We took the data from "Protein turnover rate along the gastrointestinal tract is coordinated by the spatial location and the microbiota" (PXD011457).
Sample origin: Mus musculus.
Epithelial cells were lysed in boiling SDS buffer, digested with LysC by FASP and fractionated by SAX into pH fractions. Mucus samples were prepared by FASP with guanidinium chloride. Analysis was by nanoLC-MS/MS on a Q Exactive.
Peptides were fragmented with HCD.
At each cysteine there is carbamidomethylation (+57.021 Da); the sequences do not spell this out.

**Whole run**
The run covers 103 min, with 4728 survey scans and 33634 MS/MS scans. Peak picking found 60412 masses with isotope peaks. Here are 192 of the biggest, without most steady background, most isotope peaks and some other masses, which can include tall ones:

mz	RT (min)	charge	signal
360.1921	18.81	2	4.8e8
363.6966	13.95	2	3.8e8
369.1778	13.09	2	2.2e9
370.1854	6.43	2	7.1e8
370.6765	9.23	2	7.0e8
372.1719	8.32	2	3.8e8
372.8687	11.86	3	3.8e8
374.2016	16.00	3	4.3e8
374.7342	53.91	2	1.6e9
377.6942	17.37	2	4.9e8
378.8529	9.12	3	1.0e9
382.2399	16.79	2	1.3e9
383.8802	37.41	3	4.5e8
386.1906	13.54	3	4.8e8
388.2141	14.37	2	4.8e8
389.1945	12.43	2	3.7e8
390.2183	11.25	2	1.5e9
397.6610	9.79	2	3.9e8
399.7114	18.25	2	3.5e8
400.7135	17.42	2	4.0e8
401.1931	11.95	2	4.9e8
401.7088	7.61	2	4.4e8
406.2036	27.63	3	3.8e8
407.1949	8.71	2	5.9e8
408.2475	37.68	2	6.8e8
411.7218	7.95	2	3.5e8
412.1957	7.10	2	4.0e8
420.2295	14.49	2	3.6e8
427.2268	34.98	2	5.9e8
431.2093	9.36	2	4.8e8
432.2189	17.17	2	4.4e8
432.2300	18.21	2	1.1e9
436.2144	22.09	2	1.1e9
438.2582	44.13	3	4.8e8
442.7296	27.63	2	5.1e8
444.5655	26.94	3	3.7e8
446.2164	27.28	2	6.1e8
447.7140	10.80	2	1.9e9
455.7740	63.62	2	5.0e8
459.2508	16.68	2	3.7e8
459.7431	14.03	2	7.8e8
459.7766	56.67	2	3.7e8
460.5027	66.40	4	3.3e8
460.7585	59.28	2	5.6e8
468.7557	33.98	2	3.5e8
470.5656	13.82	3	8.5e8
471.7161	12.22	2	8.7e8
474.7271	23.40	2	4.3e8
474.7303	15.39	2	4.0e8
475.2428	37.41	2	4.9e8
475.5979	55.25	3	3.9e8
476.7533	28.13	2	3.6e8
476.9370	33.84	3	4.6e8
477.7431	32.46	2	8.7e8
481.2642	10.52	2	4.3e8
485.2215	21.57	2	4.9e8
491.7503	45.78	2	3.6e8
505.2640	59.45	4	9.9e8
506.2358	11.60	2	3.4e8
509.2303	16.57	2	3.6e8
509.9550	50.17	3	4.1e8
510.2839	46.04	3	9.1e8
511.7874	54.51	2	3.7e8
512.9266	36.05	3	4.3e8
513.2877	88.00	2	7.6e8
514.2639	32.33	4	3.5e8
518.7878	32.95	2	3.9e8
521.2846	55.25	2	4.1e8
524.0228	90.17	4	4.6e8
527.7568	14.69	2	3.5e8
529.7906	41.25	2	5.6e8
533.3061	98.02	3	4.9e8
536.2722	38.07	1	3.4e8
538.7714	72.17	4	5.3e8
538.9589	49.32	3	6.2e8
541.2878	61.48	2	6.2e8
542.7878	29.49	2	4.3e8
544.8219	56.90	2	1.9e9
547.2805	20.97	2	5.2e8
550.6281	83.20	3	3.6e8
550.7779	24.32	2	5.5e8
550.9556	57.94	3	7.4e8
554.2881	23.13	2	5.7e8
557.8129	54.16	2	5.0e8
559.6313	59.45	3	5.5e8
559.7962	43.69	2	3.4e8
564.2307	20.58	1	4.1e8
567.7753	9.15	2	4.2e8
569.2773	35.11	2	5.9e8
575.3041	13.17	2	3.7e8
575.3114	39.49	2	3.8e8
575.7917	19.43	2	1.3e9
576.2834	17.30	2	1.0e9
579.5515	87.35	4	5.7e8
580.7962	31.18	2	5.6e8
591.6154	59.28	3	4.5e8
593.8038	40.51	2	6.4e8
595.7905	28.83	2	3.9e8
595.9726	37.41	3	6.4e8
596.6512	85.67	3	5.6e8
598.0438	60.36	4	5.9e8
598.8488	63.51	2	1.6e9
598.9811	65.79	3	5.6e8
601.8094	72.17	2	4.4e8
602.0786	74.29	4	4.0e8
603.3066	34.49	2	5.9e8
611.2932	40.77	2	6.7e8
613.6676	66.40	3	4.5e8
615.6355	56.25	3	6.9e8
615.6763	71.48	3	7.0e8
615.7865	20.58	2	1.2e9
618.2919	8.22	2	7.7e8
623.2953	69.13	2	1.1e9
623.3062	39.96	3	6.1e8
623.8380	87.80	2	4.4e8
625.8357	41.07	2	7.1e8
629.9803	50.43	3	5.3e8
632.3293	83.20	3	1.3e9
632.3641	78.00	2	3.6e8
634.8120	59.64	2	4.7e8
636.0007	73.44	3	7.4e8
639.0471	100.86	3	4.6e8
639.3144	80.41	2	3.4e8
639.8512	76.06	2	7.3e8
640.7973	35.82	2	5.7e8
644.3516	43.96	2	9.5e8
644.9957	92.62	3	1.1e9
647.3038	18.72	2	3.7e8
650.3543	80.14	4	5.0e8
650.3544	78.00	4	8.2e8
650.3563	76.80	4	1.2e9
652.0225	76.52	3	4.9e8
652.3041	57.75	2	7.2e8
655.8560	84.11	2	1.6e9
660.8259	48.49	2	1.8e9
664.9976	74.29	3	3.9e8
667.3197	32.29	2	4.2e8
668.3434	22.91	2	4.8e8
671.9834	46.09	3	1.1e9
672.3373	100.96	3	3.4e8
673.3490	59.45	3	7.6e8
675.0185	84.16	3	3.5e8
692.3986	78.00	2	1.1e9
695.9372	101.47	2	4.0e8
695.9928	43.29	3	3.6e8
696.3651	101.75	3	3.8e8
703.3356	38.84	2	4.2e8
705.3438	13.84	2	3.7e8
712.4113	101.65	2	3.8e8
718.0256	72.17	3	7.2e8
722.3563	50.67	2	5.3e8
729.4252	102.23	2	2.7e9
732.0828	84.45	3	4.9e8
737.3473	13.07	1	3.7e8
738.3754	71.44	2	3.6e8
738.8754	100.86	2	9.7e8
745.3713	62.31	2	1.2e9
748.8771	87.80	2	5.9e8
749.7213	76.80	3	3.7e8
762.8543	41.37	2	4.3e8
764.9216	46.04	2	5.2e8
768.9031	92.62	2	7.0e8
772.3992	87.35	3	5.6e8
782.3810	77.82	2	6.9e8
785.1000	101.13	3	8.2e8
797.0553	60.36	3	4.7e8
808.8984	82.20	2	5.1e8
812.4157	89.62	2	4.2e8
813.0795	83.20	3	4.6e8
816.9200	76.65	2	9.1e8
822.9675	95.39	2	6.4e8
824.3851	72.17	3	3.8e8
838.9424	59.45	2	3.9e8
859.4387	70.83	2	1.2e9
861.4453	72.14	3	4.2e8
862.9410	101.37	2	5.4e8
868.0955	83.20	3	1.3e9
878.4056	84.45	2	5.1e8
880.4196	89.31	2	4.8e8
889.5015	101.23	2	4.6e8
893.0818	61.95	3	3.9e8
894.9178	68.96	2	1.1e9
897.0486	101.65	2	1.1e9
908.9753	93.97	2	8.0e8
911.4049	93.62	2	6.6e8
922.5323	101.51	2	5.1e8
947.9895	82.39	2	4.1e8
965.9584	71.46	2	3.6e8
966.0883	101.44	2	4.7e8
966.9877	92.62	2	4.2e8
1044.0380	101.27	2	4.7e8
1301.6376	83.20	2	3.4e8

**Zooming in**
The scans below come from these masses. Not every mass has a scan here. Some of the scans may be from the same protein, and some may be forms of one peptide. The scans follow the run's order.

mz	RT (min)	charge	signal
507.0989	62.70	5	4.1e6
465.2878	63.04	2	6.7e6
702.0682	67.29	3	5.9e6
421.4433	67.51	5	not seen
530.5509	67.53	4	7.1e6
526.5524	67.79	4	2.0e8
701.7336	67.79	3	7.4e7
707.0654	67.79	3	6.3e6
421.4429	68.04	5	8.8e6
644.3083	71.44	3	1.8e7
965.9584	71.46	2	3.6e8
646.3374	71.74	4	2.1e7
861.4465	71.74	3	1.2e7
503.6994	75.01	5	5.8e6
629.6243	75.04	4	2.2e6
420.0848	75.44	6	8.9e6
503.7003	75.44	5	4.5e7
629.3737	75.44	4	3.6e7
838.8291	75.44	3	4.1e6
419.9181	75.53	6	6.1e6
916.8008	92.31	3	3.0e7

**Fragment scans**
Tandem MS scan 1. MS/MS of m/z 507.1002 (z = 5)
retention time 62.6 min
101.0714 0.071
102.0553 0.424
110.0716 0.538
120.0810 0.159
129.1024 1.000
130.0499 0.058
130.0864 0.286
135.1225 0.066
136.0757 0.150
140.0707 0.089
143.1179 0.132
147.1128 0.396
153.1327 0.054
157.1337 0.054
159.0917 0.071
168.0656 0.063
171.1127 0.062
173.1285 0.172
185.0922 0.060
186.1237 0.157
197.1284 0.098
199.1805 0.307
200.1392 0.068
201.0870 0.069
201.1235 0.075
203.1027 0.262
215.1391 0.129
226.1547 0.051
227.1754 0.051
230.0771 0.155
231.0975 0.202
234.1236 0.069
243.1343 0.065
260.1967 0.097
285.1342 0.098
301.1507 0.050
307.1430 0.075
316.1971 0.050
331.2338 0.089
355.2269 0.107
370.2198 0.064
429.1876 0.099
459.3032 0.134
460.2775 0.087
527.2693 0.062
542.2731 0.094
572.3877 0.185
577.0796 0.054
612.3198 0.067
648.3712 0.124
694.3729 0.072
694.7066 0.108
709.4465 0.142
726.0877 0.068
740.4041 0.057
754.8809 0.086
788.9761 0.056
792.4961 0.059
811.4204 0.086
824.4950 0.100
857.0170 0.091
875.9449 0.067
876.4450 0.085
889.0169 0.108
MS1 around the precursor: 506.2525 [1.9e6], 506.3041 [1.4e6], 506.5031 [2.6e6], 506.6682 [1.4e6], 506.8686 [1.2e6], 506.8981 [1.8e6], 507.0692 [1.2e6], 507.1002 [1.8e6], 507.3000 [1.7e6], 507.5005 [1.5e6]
Possible identities:
1. IIGKDNLEALQRPM(+15.99)LLHLVRGK picked at isotope +1, 85%
2. other, 15%
Explained peaks: 129.10 is y1-H2O, 110.07 is Imm-H, 102.06 is Imm-E, 147.11 is y1, 199.18 is a2, 130.09 is y1-NH3, 572.39 is y5, 186.12 is y2-H2O, 709.45 is y6, 459.30 is y4, 889.02 is y15++, 355.23 is y6++, 824.50 is y14++, 857.02 is y15-CH4SO++, 101.07 is Imm-Q, 792.50 is y14-CH4SO++, 788.98 is y13++, 227.18 is b2, 301.15 is GKD internal

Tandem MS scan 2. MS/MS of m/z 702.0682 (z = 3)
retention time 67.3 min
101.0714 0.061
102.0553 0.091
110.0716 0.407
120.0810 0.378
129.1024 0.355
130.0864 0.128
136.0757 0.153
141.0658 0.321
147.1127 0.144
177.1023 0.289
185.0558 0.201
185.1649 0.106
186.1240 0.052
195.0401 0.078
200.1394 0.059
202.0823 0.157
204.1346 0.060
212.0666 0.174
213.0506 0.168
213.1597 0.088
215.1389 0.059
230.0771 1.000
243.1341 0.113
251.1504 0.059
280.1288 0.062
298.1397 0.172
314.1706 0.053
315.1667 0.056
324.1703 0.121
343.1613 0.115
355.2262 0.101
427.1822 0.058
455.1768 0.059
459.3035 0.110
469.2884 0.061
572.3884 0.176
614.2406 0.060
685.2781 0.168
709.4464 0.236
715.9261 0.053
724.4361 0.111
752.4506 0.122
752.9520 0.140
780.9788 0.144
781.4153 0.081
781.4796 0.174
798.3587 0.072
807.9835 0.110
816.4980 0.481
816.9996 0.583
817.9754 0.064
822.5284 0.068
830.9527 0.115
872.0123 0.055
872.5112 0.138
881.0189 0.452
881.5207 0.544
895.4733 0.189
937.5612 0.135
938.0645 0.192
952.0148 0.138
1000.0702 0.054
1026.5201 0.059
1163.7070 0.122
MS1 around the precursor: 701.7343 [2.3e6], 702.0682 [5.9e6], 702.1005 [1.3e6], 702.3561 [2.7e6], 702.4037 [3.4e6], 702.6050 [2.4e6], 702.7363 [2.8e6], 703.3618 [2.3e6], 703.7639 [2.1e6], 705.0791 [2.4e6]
Possible identities:
1. DNLEALQRPMLLHLVRGK picked at isotope +1, 99%
Explained peaks: 230.08 is b2, 817.00 is y14++ 13C, 881.52 is y15++ 13C, 816.50 is y14++, 881.02 is y15++, 110.07 is Imm-H, 129.10 is y1-H2O, 709.45 is y6, 938.06 is y16++ 13C, 572.39 is y5, 212.07 is b2-H2O, 781.48 is y13++ 13C, 213.05 is b2-NH3, 202.08 is a2, 780.98 is y13++, 147.11 is y1, 872.51 is y15-NH3++, 937.56 is y16++, 130.09 is y1-NH3, 1163.71 is y10, 343.16 is b3, 243.13 is LE internal, 724.44 is y12++, 807.98 is y14-NH3++, 459.30 is y4, 185.16 is LV-CO internal, 355.23 is y6++, 102.06 is Imm-E, 213.16 is LV internal, 822.53 is y7, 101.07 is Imm-Q, 469.29 is ALQR internal, 204.13 is y2, 455.18 is b4-NH3, 251.15 is LH internal, 215.14 is LE-CO internal, 315.17 is a3, 872.01 is y15-H2O++, 314.17 is LEA internal, 715.93 is y12-NH3++, 186.12 is y2-H2O

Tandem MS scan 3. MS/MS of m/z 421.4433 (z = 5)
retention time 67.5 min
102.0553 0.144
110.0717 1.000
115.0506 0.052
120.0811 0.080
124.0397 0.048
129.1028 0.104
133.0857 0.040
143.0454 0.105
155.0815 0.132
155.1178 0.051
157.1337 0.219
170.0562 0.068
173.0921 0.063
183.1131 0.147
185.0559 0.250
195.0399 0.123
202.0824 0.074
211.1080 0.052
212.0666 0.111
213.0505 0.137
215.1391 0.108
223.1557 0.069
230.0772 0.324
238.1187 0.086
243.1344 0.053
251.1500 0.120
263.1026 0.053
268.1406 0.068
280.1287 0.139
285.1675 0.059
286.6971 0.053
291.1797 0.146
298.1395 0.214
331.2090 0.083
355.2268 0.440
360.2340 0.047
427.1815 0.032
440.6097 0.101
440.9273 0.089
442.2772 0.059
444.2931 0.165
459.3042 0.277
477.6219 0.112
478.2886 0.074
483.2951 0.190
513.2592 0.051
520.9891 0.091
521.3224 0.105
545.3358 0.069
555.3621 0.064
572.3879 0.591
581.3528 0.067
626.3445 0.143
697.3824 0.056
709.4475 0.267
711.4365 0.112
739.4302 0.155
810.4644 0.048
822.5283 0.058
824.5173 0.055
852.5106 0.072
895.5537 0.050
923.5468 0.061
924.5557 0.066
Possible identities:
1. DNLEALQRPMLLHLVRGK, 99%
Explained peaks: 110.07 is Imm-H, 572.39 is y5, 355.23 is y6++, 230.08 is b2, 459.30 is y4, 709.45 is y6, 483.30 is y12+++, 102.06 is Imm-E, 213.05 is b2-NH3, 251.15 is LH internal, 212.07 is b2-H2O, 215.14 is LE-CO internal, 521.32 is y13+++ 13C, 129.10 is y1-H2O, 440.61 is y11+++, 520.99 is y13+++, 202.08 is a2, 223.16 is LH-CO internal, 555.36 is y5-NH3, 285.17 is QR internal, 442.28 is y4-NH3, 822.53 is y7, 243.13 is LE internal, 286.70 is y5++, 513.26 is QRPM internal, 360.23 is y3

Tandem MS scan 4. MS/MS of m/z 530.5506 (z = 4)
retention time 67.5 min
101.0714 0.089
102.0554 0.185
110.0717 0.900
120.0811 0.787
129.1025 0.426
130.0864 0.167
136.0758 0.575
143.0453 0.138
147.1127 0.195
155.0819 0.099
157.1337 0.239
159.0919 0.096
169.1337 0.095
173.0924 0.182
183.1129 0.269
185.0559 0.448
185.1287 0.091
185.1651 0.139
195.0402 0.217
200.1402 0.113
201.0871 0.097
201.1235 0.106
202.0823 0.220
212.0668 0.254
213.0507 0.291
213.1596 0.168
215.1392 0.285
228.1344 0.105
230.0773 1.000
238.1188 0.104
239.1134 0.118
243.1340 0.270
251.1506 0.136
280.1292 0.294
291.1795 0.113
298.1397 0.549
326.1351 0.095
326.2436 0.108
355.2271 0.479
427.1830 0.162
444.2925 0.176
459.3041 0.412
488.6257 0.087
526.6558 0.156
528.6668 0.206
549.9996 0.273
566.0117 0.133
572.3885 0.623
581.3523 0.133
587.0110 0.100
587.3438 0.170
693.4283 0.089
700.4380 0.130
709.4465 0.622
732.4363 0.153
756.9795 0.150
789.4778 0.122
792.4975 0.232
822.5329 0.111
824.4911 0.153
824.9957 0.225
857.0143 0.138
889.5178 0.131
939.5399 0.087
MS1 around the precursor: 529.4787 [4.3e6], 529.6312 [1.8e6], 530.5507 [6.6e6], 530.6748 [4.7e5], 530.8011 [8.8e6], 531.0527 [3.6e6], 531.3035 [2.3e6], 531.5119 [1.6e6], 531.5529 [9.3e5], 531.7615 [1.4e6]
Relative to scan 3, this peptide measures about 15.99 Da heavier. Recurring here: that scan's b2, y4, y5, y6, y6++ and y7. Moved by the same mass, divided by the ion's charge: that scan's y12+++ to 488.63.
Possible identities:
1. DNLEALQRPM(+15.99)LLHLVRGK, 90%
Explained peaks: 230.08 is b2, 110.07 is Imm-H, 572.39 is y5, 709.45 is y6, 355.23 is y6++, 129.10 is y1-H2O, 459.30 is y4, 213.05 is b2-NH3, 550.00 is y14+++, 212.07 is b2-H2O, 792.50 is y14-CH4SO++, 825.00 is y14++ 13C, 202.08 is a2, 147.11 is y1, 102.06 is Imm-E, 130.09 is y1-NH3, 732.44 is y12++, 824.49 is y14++, 700.44 is y12-CH4SO++, 822.53 is y7, 326.14 is b3-NH3, 101.07 is Imm-Q, 488.63 is y12+++

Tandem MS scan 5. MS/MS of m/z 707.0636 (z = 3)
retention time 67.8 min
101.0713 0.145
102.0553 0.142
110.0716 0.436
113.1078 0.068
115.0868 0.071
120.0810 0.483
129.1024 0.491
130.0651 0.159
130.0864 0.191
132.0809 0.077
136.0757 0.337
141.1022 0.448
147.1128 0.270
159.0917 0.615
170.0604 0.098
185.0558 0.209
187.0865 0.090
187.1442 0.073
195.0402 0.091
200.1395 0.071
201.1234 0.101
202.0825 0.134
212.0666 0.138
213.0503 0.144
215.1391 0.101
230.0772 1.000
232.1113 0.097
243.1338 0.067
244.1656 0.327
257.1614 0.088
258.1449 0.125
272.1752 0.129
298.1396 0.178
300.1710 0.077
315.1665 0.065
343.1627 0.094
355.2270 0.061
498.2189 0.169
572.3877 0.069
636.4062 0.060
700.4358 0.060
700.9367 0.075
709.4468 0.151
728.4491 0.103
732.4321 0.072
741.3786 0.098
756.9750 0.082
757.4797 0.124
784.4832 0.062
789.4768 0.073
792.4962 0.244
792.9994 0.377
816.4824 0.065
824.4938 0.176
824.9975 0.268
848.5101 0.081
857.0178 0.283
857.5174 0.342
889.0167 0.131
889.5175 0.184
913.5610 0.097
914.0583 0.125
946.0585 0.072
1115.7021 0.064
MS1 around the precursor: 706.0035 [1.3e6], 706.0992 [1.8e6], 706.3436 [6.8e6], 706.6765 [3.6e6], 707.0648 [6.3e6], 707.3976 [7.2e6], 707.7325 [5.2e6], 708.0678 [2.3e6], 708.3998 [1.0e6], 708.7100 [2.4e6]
Same neutral mass as scan 4, at another charge and at about the same time. The peaks in common include scan 4's b2, y1, y5, y6, y6++, y12++ and y14++.
Possible identities:
1. DNLEALQRPM(+15.99)LLHLVRGK, 90%
Explained peaks: 230.08 is b2, 129.10 is y1-H2O, 110.07 is Imm-H, 793.00 is y14-CH4SO++ 13C, 857.52 is y15-CH4SO++ 13C, 857.02 is y15-CH4SO++, 147.11 is y1, 825.00 is y14++ 13C, 792.50 is y14-CH4SO++, 130.09 is y1-NH3, 889.52 is y15++ 13C, 824.49 is y14++, 709.45 is y6, 101.07 is Imm-Q, 213.05 is b2-NH3, 102.06 is Imm-E, 212.07 is b2-H2O, 202.08 is a2, 889.02 is y15++, 343.16 is b3, 700.94 is y12-CH4SO++ 13C, 732.43 is y12++, 572.39 is y5, 315.17 is a3, 1115.70 is y10-CH4SO, 355.23 is y6++, 700.44 is y12-CH4SO++

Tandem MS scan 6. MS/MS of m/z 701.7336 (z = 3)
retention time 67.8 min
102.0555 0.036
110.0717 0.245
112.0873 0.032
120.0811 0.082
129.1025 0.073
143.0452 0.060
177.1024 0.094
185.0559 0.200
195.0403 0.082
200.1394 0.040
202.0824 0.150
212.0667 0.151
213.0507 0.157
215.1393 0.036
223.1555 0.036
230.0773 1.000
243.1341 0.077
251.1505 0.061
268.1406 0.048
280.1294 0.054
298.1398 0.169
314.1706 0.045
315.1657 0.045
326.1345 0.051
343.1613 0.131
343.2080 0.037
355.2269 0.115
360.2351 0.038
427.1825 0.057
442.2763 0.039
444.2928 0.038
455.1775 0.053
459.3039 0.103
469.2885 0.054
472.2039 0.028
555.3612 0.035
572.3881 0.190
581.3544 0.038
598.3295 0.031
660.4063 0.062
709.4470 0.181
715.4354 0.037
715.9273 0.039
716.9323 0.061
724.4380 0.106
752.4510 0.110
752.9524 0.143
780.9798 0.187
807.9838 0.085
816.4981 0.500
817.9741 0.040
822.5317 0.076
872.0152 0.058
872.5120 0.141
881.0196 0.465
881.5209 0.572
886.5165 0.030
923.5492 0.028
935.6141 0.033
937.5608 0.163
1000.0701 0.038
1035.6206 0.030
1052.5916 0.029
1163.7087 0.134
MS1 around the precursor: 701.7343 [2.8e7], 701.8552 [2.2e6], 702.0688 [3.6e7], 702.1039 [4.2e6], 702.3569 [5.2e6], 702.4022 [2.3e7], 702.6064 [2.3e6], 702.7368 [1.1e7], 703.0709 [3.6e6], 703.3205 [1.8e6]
The same neutral mass as scan 3, in a different charge state and at about the same time. The peaks in common include that scan's b2, y3, y4, y5, y6, y6++ and y7.
Possible identities:
1. DNLEALQRPMLLHLVRGK, 99%
Explained peaks: 230.08 is b2, 881.52 is y15++ 13C, 816.50 is y14++, 881.02 is y15++, 110.07 is Imm-H, 572.39 is y5, 780.98 is y13++, 709.45 is y6, 937.56 is y16++, 213.05 is b2-NH3, 212.07 is b2-H2O, 202.08 is a2, 872.51 is y15-NH3++, 1163.71 is y10, 343.16 is b3, 355.23 is y6++, 724.44 is y12++, 459.30 is y4, 807.98 is y14-NH3++, 243.13 is LE internal, 822.53 is y7, 129.10 is y1-H2O, 660.41 is y11++, 251.15 is LH internal, 872.02 is y15-H2O++, 469.29 is ALQR internal, 455.18 is b4-NH3, 326.13 is b3-NH3, 315.17 is a3, 314.17 is LEA internal, 442.28 is y4-NH3, 715.93 is y12-NH3++, 360.24 is y3, 343.21 is y3-NH3, 223.16 is LH-CO internal, 102.06 is Imm-E, 215.14 is LE-CO internal, 555.36 is y5-NH3, 935.61 is y8, 112.09 is Imm-R-NH3, 472.20 is b4

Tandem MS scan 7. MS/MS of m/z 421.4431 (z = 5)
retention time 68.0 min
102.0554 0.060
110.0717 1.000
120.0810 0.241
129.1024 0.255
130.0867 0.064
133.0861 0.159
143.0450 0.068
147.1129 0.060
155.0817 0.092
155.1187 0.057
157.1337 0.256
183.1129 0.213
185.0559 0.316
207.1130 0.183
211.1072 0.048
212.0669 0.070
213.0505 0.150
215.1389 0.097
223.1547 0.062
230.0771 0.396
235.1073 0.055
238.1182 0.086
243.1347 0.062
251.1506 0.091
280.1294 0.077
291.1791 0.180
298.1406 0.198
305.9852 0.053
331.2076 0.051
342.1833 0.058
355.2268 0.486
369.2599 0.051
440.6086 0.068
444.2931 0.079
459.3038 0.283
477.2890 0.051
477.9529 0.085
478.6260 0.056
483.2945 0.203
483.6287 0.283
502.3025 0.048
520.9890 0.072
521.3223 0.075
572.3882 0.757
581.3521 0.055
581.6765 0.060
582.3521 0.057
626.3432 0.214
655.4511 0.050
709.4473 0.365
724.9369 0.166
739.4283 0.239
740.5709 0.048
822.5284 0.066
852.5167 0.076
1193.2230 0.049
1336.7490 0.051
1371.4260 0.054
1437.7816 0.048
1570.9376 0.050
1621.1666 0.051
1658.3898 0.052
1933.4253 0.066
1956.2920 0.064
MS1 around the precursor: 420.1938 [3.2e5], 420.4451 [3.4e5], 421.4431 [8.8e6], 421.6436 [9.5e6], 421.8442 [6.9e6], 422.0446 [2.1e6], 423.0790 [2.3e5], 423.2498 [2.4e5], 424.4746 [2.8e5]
The same neutral mass as scan 6, in a different charge state and at about the same time. The peaks in common include scan 6's b2, y4, y5, y6, y6++ and y7.
Possible identities:
1. DNLEALQRPMLLHLVRGK, 99%
Explained peaks: 110.07 is Imm-H, 572.39 is y5, 355.23 is y6++, 230.08 is b2, 709.45 is y6, 459.30 is y4, 483.63 is y12+++ 13C, 129.10 is y1-H2O, 483.29 is y12+++, 213.05 is b2-NH3, 215.14 is LE-CO internal, 251.15 is LH internal, 521.32 is y13+++ 13C, 520.99 is y13+++, 212.07 is b2-H2O, 440.61 is y11+++, 822.53 is y7, 130.09 is y1-NH3, 223.15 is LH-CO internal, 243.13 is LE internal, 102.06 is Imm-E, 147.11 is y1, 342.18 is PML internal, 582.35 is y10++, 369.26 is LVR internal

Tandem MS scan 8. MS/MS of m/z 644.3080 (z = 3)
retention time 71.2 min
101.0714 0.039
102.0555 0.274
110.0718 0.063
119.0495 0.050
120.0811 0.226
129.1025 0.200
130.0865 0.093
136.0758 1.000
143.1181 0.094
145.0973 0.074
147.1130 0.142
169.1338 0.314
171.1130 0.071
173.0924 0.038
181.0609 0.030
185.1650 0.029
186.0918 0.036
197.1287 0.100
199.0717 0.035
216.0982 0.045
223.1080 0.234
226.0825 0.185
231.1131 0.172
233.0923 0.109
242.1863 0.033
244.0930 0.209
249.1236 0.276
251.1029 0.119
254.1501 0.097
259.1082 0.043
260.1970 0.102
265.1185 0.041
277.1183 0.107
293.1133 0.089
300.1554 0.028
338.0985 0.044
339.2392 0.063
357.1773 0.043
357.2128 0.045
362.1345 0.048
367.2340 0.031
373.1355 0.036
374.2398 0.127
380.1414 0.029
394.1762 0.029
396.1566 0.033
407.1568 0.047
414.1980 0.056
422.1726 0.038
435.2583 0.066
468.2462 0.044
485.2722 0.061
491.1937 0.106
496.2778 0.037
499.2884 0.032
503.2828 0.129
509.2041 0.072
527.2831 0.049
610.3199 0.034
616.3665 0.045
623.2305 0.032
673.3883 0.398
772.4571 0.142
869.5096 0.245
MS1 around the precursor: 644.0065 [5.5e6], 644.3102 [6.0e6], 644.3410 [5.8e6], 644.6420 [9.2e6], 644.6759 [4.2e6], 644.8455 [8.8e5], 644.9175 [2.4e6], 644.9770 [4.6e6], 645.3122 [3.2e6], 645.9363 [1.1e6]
Possible identities:
1. EFYSYENEPVGIENLK, 99%
Explained peaks: 136.08 is Imm-Y, 673.39 is y6, 169.13 is PV-CO internal, 249.12 is a2, 102.06 is a1, 869.51 is y8, 223.11 is YS-CO internal, 120.08 is Imm-F, 244.09 is EN internal, 129.10 is y1-H2O, 226.08 is EN-H2O internal, 147.11 is y1, 772.46 is y7, 503.28 is y4, 374.24 is y3, 251.10 is YS internal, 233.09 is YS-H2O internal, 277.12 is b2, 260.20 is y2, 197.13 is PV internal, 254.15 is PVG internal, 143.12 is GI-CO internal, 130.09 is y1-NH3, 293.11 is YE internal, 509.20 is b4-H2O, 171.11 is GI internal, 435.26 is y8++, 485.27 is y4-H2O, 414.20 is GIEN internal, 407.16 is YEN internal, 616.37 is y5, 357.21 is y3-NH3, 216.10 is EN-CO internal, 357.18 is IEN internal, 259.11 is b2-H2O, 265.12 is YE-CO internal, 422.17 is b3-H2O, 496.28 is PVGIE internal, 373.14 is ENE internal, 610.32 is PVGIEN internal, 242.19 is y2-H2O, 367.23 is PVGI internal, 300.16 is GIE internal

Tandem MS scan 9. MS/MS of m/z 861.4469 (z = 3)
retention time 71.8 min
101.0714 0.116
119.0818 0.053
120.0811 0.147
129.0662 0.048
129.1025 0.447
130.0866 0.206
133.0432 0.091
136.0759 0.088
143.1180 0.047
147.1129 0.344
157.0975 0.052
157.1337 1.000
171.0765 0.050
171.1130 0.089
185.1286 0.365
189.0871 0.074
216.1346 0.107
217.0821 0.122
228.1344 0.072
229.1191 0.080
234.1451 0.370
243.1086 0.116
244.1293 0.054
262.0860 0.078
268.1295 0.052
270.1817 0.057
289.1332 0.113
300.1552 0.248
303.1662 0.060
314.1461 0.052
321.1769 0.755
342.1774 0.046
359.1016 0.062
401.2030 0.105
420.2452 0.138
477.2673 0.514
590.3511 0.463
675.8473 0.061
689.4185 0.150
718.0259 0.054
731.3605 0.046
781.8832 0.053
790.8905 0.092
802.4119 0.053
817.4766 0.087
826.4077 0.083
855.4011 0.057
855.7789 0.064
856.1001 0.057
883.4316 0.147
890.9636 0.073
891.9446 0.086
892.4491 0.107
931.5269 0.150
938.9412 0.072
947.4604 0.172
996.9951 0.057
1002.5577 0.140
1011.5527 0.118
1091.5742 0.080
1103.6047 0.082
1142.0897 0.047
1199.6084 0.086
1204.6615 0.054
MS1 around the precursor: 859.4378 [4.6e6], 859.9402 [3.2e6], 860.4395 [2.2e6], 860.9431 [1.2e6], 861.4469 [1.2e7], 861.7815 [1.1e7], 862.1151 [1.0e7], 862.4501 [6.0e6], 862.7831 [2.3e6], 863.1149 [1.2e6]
Possible identities:
1. ALDTCKIERSGFTTANQVLGVSSK, 99%
Explained peaks: 157.13 is a2, 321.18 is y3, 477.27 is y5, 590.35 is y6, 129.10 is y1-H2O, 234.15 is y2, 185.13 is b2, 147.11 is y1, 300.16 is b3, 130.09 is y1-NH3, 947.46 is b17++, 689.42 is y7, 931.53 is y9, 883.43 is b16++, 120.08 is Imm-F, 1002.56 is y10, 420.25 is y4, 217.08 is DT internal, 1011.55 is y19++, 101.07 is Imm-Q, 243.11 is NQ internal, 289.13 is CK internal, 216.13 is y2-H2O, 401.20 is b4, 790.89 is b14++, 133.04 is Imm-C(cam), 171.11 is LG internal, 817.48 is y8, 1199.61 is y22++, 826.41 is b15++, 1103.60 is y11, 1091.57 is y20++, 229.12 is LD internal, 262.09 is TC internal, 189.09 is DT-CO internal, 890.96 is y17++, 228.13 is QV internal, 938.94 is b17-NH3++, 855.78 is precursor-NH3+++, 303.17 is y3-H2O, 270.18 is VLG internal, 997.00 is b18++, 244.13 is GVS internal, 1204.66 is y12, 781.88 is b14-H2O++, 802.41 is b7, 314.15 is ANQ internal, 157.10 is GV internal, 143.12 is LG-CO internal, 1142.09 is y21++, 342.18 is NQV internal, 731.36 is b13-H2O++

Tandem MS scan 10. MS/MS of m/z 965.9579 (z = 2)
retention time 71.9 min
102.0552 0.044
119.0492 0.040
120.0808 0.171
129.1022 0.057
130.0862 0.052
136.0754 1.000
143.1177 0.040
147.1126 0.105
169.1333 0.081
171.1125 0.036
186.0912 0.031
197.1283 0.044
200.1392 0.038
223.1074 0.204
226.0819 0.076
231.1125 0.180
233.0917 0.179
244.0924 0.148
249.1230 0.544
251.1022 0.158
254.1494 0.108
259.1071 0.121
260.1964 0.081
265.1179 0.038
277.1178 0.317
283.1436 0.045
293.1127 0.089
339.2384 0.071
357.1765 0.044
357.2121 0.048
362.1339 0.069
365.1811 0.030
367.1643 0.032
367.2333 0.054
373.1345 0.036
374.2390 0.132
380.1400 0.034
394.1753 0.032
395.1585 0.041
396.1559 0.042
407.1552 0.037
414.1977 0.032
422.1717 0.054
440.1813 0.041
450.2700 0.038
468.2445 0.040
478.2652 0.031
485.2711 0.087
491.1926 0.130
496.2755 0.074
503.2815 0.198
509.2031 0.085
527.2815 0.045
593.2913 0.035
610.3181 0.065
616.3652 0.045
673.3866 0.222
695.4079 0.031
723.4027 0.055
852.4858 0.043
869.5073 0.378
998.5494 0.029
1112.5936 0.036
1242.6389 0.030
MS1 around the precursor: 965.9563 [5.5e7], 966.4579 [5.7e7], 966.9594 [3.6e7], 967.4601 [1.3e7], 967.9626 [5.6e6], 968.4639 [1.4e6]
The same neutral mass as scan 8, in a different charge state. The peaks in common include scan 8's b2, y1, y2, y3, y4, y5, y6 and y8.
Possible identities:
1. EFYSYENEPVGIENLK, 99%
Explained peaks: 136.08 is Imm-Y, 249.12 is a2, 869.51 is y8, 277.12 is b2, 673.39 is y6, 223.11 is YS-CO internal, 503.28 is y4, 233.09 is YS-H2O internal, 120.08 is Imm-F, 251.10 is YS internal, 244.09 is EN internal, 374.24 is y3, 259.11 is b2-H2O, 254.15 is PVG internal, 147.11 is y1, 293.11 is YE internal, 485.27 is y4-H2O, 509.20 is b4-H2O, 260.20 is y2, 169.13 is PV-CO internal, 226.08 is EN-H2O internal, 496.28 is PVGIE internal, 610.32 is PVGIEN internal, 129.10 is y1-H2O, 422.17 is b3-H2O, 367.23 is PVGI internal, 130.09 is y1-NH3, 357.21 is y3-NH3, 616.37 is y5, 197.13 is PV internal, 357.18 is IEN internal, 102.06 is a1, 852.49 is y8-NH3, 440.18 is b3, 143.12 is GI-CO internal, 265.12 is YE-CO internal, 407.16 is YEN internal, 171.11 is GI internal, 373.13 is ENE internal, 1112.59 is y10, 414.20 is GIEN internal, 998.55 is y9

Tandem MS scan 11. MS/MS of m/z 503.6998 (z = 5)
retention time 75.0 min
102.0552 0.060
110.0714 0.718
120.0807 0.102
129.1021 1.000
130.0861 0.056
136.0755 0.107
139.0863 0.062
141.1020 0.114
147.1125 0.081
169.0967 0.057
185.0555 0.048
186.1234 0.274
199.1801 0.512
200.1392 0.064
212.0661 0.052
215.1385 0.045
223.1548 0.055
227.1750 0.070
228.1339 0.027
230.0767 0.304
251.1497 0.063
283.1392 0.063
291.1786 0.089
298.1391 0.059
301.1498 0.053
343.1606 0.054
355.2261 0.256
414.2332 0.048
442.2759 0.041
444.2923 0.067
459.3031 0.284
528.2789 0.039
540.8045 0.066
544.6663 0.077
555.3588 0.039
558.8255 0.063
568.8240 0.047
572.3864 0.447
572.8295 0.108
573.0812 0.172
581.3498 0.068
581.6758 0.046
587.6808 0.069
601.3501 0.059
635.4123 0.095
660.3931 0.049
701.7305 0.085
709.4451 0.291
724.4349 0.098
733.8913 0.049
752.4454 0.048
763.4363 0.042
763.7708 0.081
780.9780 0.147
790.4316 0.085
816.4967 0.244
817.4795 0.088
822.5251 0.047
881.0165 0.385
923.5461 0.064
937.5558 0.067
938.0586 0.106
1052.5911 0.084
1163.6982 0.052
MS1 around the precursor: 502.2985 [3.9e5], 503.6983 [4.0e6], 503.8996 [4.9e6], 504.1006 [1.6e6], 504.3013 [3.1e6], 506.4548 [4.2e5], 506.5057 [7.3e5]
Against scan 3, this peptide measures about 411.28 Da heavier. The peaks in common include scan 3's y4, y5, y6, y6++ and y7.
Possible identities:
1. IIGKDNLEALQRPMLLHLVRGK, 99%
Explained peaks: 129.10 is y1-H2O, 110.07 is Imm-H, 199.18 is a2, 572.39 is y5, 881.02 is y15++, 230.08 is DN internal, 709.45 is y6, 459.30 is y4, 186.12 is y2-H2O, 355.23 is y6++, 816.50 is y14++, 780.98 is y13++, 938.06 is y16++ 13C, 724.43 is y12++, 701.73 is y18+++, 790.43 is b14++, 763.77 is y20+++ 13C, 147.11 is y1, 544.67 is y14+++, 227.18 is b2, 587.68 is y15+++, 937.56 is y16++, 200.14 is NL-CO internal, 251.15 is LH internal, 102.06 is Imm-E, 130.09 is y1-NH3, 223.15 is LH-CO internal, 343.16 is DNL internal, 301.15 is GKD internal, 1163.70 is y10, 414.23 is IGKD internal, 822.53 is y7, 763.44 is y20+++, 442.28 is y4-NH3, 555.36 is y5-NH3, 228.13 is NL internal

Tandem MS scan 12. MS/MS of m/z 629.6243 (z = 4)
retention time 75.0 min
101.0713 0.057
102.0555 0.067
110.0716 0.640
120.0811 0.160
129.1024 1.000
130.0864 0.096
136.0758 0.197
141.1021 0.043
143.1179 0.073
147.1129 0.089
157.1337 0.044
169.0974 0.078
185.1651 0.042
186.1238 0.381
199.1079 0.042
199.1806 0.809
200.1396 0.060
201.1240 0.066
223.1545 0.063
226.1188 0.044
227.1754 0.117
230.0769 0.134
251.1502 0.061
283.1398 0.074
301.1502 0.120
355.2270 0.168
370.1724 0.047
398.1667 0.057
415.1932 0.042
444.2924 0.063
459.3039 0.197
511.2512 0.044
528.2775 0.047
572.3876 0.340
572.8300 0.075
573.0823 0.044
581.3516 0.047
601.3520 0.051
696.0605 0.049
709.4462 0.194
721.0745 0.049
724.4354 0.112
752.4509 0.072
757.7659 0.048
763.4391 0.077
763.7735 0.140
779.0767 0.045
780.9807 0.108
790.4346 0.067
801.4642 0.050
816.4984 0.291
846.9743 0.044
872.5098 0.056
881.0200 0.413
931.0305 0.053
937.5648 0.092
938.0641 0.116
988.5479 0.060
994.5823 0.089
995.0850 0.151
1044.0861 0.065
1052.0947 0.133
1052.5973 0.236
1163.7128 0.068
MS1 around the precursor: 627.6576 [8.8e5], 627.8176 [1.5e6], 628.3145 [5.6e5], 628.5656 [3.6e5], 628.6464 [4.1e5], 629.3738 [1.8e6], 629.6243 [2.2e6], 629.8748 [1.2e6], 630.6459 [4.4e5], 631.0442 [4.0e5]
Possible identities:
1. IIGKDNLEALQRPMLLHLVRGK picked at isotope +1, 99%
Explained peaks: 129.10 is y1-H2O, 199.18 is a2, 110.07 is Imm-H, 881.02 is y15++, 186.12 is y2-H2O, 572.39 is y5, 816.50 is y14++, 1052.60 is y18++ 13C, 459.30 is y4, 709.45 is y6, 355.23 is y6++, 995.09 is y17++ 13C, 763.77 is y20+++ 13C, 230.08 is DN internal, 1052.09 is y18++, 301.15 is GKD internal, 227.18 is b2, 938.06 is y16++ 13C, 724.44 is y12++, 780.98 is y13++, 130.09 is y1-NH3, 937.56 is y16++, 994.58 is y17++, 147.11 is y1, 763.44 is y20+++, 572.83 is y20++++, 1163.71 is y10, 790.43 is b14++, 102.06 is Imm-E, 223.15 is LH-CO internal, 251.15 is LH internal, 101.07 is Imm-Q, 872.51 is y15-NH3++, 573.08 is y20++++ 13C, 846.97 is b15++, 415.19 is GKDN internal

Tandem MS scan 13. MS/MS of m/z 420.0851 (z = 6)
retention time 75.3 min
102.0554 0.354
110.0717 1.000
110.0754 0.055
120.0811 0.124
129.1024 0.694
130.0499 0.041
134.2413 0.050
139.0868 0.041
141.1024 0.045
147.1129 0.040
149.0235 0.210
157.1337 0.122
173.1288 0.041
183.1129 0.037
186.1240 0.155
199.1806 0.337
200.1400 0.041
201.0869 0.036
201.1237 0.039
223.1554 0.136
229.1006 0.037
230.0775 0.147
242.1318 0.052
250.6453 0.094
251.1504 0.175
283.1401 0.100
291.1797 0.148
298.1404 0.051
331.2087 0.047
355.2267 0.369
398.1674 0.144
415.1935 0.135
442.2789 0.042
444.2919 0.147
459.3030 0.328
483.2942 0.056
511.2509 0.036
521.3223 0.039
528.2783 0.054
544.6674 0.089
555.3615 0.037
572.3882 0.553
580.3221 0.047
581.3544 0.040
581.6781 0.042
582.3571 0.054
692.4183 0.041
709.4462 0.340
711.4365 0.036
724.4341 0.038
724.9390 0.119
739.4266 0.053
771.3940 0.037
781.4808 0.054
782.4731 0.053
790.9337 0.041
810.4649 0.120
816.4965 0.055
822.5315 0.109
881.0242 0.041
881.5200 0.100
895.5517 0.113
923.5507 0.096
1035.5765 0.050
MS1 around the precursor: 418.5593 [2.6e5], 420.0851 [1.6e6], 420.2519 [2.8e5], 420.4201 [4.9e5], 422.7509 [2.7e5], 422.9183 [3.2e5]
Possible identities:
1. IIGKDNLEALQRPMLLHLVRGK picked at isotope +1, 90%
Explained peaks: 110.07 is Imm-H, 129.10 is y1-H2O, 572.39 is y5, 355.23 is y6++, 102.06 is Imm-E, 709.45 is y6, 199.18 is a2, 459.30 is y4, 251.15 is LH internal, 186.12 is y2-H2O, 230.08 is DN internal, 223.16 is LH-CO internal, 415.19 is GKDN internal, 724.94 is y12++ 13C, 822.53 is y7, 881.52 is y15++ 13C, 544.67 is y14+++, 483.29 is y12+++, 816.50 is y14++, 582.36 is y10++, 442.28 is y4-NH3, 881.02 is y15++, 692.42 is y6-NH3, 147.11 is y1, 724.43 is y12++, 229.10 is PM internal, 555.36 is y5-NH3, 201.09 is EA internal

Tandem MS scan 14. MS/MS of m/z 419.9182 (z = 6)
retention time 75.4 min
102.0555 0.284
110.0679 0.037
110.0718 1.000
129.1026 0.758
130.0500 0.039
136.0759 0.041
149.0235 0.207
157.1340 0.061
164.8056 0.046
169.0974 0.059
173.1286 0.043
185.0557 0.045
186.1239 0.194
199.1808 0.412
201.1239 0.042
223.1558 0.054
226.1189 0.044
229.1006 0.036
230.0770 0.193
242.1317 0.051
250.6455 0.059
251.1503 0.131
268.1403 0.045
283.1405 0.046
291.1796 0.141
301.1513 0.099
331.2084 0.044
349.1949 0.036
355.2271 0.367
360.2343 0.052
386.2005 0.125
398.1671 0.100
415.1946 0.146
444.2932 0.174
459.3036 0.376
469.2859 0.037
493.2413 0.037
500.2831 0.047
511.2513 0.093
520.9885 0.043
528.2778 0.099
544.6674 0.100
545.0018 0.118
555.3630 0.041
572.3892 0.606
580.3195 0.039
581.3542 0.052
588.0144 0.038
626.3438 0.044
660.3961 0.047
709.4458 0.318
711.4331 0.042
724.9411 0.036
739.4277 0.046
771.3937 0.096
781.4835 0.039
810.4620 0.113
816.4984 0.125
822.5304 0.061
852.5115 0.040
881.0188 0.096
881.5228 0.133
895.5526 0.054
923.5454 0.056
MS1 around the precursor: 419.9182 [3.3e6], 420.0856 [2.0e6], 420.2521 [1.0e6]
Same neutral mass as scan 11, in a different charge state and at about the same time. The peaks in common include scan 11's y4, y5, y6, y6++, y7, y14++, y14+++ and y15++.
Possible identities:
1. IIGKDNLEALQRPMLLHLVRGK, 90%
Explained peaks: 110.07 is Imm-H, 129.10 is y1-H2O, 572.39 is y5, 199.18 is a2, 459.30 is y4, 355.23 is y6++, 709.45 is y6, 102.06 is Imm-E, 186.12 is y2-H2O, 230.08 is DN internal, 415.19 is GKDN internal, 881.52 is y15++ 13C, 251.15 is LH internal, 816.50 is y14++, 545.00 is y14+++ 13C, 544.67 is y14+++, 301.15 is GKD internal, 881.02 is y15++, 822.53 is y7, 223.16 is LH-CO internal, 360.23 is y3, 520.99 is y13+++, 555.36 is y5-NH3, 469.29 is ALQR internal, 229.10 is PM internal

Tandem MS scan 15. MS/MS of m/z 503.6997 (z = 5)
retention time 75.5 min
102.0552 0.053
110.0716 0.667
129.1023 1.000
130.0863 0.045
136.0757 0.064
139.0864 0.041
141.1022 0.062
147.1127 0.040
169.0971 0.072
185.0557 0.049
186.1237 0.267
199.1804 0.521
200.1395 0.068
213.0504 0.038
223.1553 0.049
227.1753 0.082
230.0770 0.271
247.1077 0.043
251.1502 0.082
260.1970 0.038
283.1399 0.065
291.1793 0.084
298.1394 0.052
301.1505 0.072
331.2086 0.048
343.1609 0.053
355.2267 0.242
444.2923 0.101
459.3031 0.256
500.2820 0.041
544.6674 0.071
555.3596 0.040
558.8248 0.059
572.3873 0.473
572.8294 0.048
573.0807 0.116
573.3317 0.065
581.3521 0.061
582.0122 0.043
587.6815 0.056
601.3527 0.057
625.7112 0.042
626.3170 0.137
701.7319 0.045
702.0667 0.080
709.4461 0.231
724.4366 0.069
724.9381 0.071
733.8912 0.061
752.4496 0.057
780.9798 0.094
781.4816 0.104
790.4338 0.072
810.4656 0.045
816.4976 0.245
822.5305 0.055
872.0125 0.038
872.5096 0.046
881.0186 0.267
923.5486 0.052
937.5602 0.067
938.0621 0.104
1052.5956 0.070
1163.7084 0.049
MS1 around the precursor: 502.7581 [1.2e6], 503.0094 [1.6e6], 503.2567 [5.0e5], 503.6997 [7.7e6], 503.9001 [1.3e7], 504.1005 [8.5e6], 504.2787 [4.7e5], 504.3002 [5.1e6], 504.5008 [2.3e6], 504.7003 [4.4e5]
Same precursor as scan 11. The peaks in common include scan 11's y12++, y13++, y14++, y14+++, y15++, y15+++, y16++ and y18+++.
Possible identities:
1. IIGKDNLEALQRPMLLHLVRGK, 99%
Explained peaks: 129.10 is y1-H2O, 110.07 is Imm-H, 199.18 is a2, 572.39 is y5, 230.08 is DN internal, 881.02 is y15++, 186.12 is y2-H2O, 459.30 is y4, 816.50 is y14++, 355.23 is y6++, 709.45 is y6, 938.06 is y16++ 13C, 781.48 is y13++ 13C, 780.98 is y13++, 227.18 is b2, 251.15 is LH internal, 702.07 is y18+++ 13C, 790.43 is b14++, 301.15 is GKD internal, 544.67 is y14+++, 724.94 is y12++ 13C, 724.44 is y12++, 937.56 is y16++, 587.68 is y15+++, 822.53 is y7, 343.16 is DNL internal, 102.06 is Imm-E, 223.16 is LH-CO internal, 1163.71 is y10, 872.51 is y15-NH3++, 701.73 is y18+++, 130.09 is y1-NH3, 147.11 is y1, 555.36 is y5-NH3, 872.01 is y15-H2O++

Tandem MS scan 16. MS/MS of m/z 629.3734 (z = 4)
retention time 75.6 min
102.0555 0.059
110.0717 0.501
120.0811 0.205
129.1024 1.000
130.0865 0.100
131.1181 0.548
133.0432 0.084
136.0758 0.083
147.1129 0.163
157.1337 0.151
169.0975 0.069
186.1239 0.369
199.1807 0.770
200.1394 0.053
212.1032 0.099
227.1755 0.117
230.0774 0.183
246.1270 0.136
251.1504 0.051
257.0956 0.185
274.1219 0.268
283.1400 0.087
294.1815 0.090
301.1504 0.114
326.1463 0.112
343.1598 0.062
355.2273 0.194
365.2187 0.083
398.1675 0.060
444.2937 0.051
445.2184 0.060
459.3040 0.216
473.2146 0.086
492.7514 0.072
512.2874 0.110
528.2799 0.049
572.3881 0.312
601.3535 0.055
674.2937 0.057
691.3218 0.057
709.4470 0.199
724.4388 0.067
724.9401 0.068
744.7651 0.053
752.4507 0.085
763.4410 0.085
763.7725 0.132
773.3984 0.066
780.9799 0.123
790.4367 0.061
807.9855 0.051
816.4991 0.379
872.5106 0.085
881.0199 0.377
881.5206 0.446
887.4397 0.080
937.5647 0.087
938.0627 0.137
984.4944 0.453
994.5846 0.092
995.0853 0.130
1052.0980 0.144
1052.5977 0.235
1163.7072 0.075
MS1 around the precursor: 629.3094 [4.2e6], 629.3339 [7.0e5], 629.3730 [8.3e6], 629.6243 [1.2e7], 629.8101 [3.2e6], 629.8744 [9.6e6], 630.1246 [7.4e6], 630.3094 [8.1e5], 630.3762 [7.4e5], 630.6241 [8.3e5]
The same neutral mass as scan 14, in a different charge state and at about the same time. The peaks in common include scan 14's y4, y5, y6, y6++, y14++ and y15++.
Possible identities:
1. IIGKDNLEALQRPMLLHLVRGK, 99%
Explained peaks: 129.10 is y1-H2O, 199.18 is a2, 110.07 is Imm-H, 881.52 is y15++ 13C, 816.50 is y14++, 881.02 is y15++, 186.12 is y2-H2O, 572.39 is y5, 1052.60 is y18++ 13C, 459.30 is y4, 709.45 is y6, 355.23 is y6++, 147.11 is y1, 1052.10 is y18++, 938.06 is y16++ 13C, 763.77 is y20+++ 13C, 995.09 is y17++ 13C, 780.98 is y13++, 227.18 is b2, 301.15 is GKD internal, 130.09 is y1-NH3, 994.58 is y17++, 937.56 is y16++, 763.44 is y20+++, 872.51 is y15-NH3++, 1163.71 is y10, 724.94 is y12++ 13C, 724.44 is y12++, 343.16 is DNL internal, 790.44 is b14++, 102.06 is Imm-E, 807.99 is y14-NH3++
Apparently also in the isolation window: ICPNNFFAFK/2 at m/z 629.31, with 274.12 is b2, 294.18 is y2, 365.22 is y3, 512.29 is y4, 773.40 is y6, 887.44 is y7, 984.49 is y8

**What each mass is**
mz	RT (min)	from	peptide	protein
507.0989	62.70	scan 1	IIGKDNLEALQRPM(+15.99)LLHLVRGK picked at isotope +1	Mttp
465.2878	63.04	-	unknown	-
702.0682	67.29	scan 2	DNLEALQRPMLLHLVRGK picked at isotope +1	Mttp
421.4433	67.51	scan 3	DNLEALQRPMLLHLVRGK	Mttp
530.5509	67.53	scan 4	DNLEALQRPM(+15.99)LLHLVRGK	Mttp
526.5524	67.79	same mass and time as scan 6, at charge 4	DNLEALQRPMLLHLVRGK	Mttp
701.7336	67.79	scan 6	DNLEALQRPMLLHLVRGK	Mttp
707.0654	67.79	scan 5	DNLEALQRPM(+15.99)LLHLVRGK	Mttp
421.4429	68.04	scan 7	DNLEALQRPMLLHLVRGK	Mttp
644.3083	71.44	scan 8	EFYSYENEPVGIENLK	Mttp
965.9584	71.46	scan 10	EFYSYENEPVGIENLK	Mttp
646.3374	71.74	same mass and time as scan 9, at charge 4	ALDTCKIERSGFTTANQVLGVSSK	Mttp
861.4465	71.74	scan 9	ALDTCKIERSGFTTANQVLGVSSK	Mttp
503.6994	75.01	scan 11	IIGKDNLEALQRPMLLHLVRGK	Mttp
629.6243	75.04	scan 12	IIGKDNLEALQRPMLLHLVRGK picked at isotope +1	Mttp
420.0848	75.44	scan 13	IIGKDNLEALQRPMLLHLVRGK picked at isotope +1	Mttp
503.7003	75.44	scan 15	IIGKDNLEALQRPMLLHLVRGK	Mttp
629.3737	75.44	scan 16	IIGKDNLEALQRPMLLHLVRGK	Mttp
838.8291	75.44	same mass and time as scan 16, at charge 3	IIGKDNLEALQRPMLLHLVRGK	Mttp
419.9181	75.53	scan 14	IIGKDNLEALQRPMLLHLVRGK	Mttp
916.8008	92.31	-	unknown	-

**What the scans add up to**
- Scans 1, 2, 3, 4, 5, 6, 7, 8, 9, 10, 11, 12, 13, 14, 15 and 16: 4 peptides of Microsomal triglyceride transfer protein large subunit (Mttp, O08601). These scans cover residues 110-131, 134-149 and 190-213 of its 894 residues.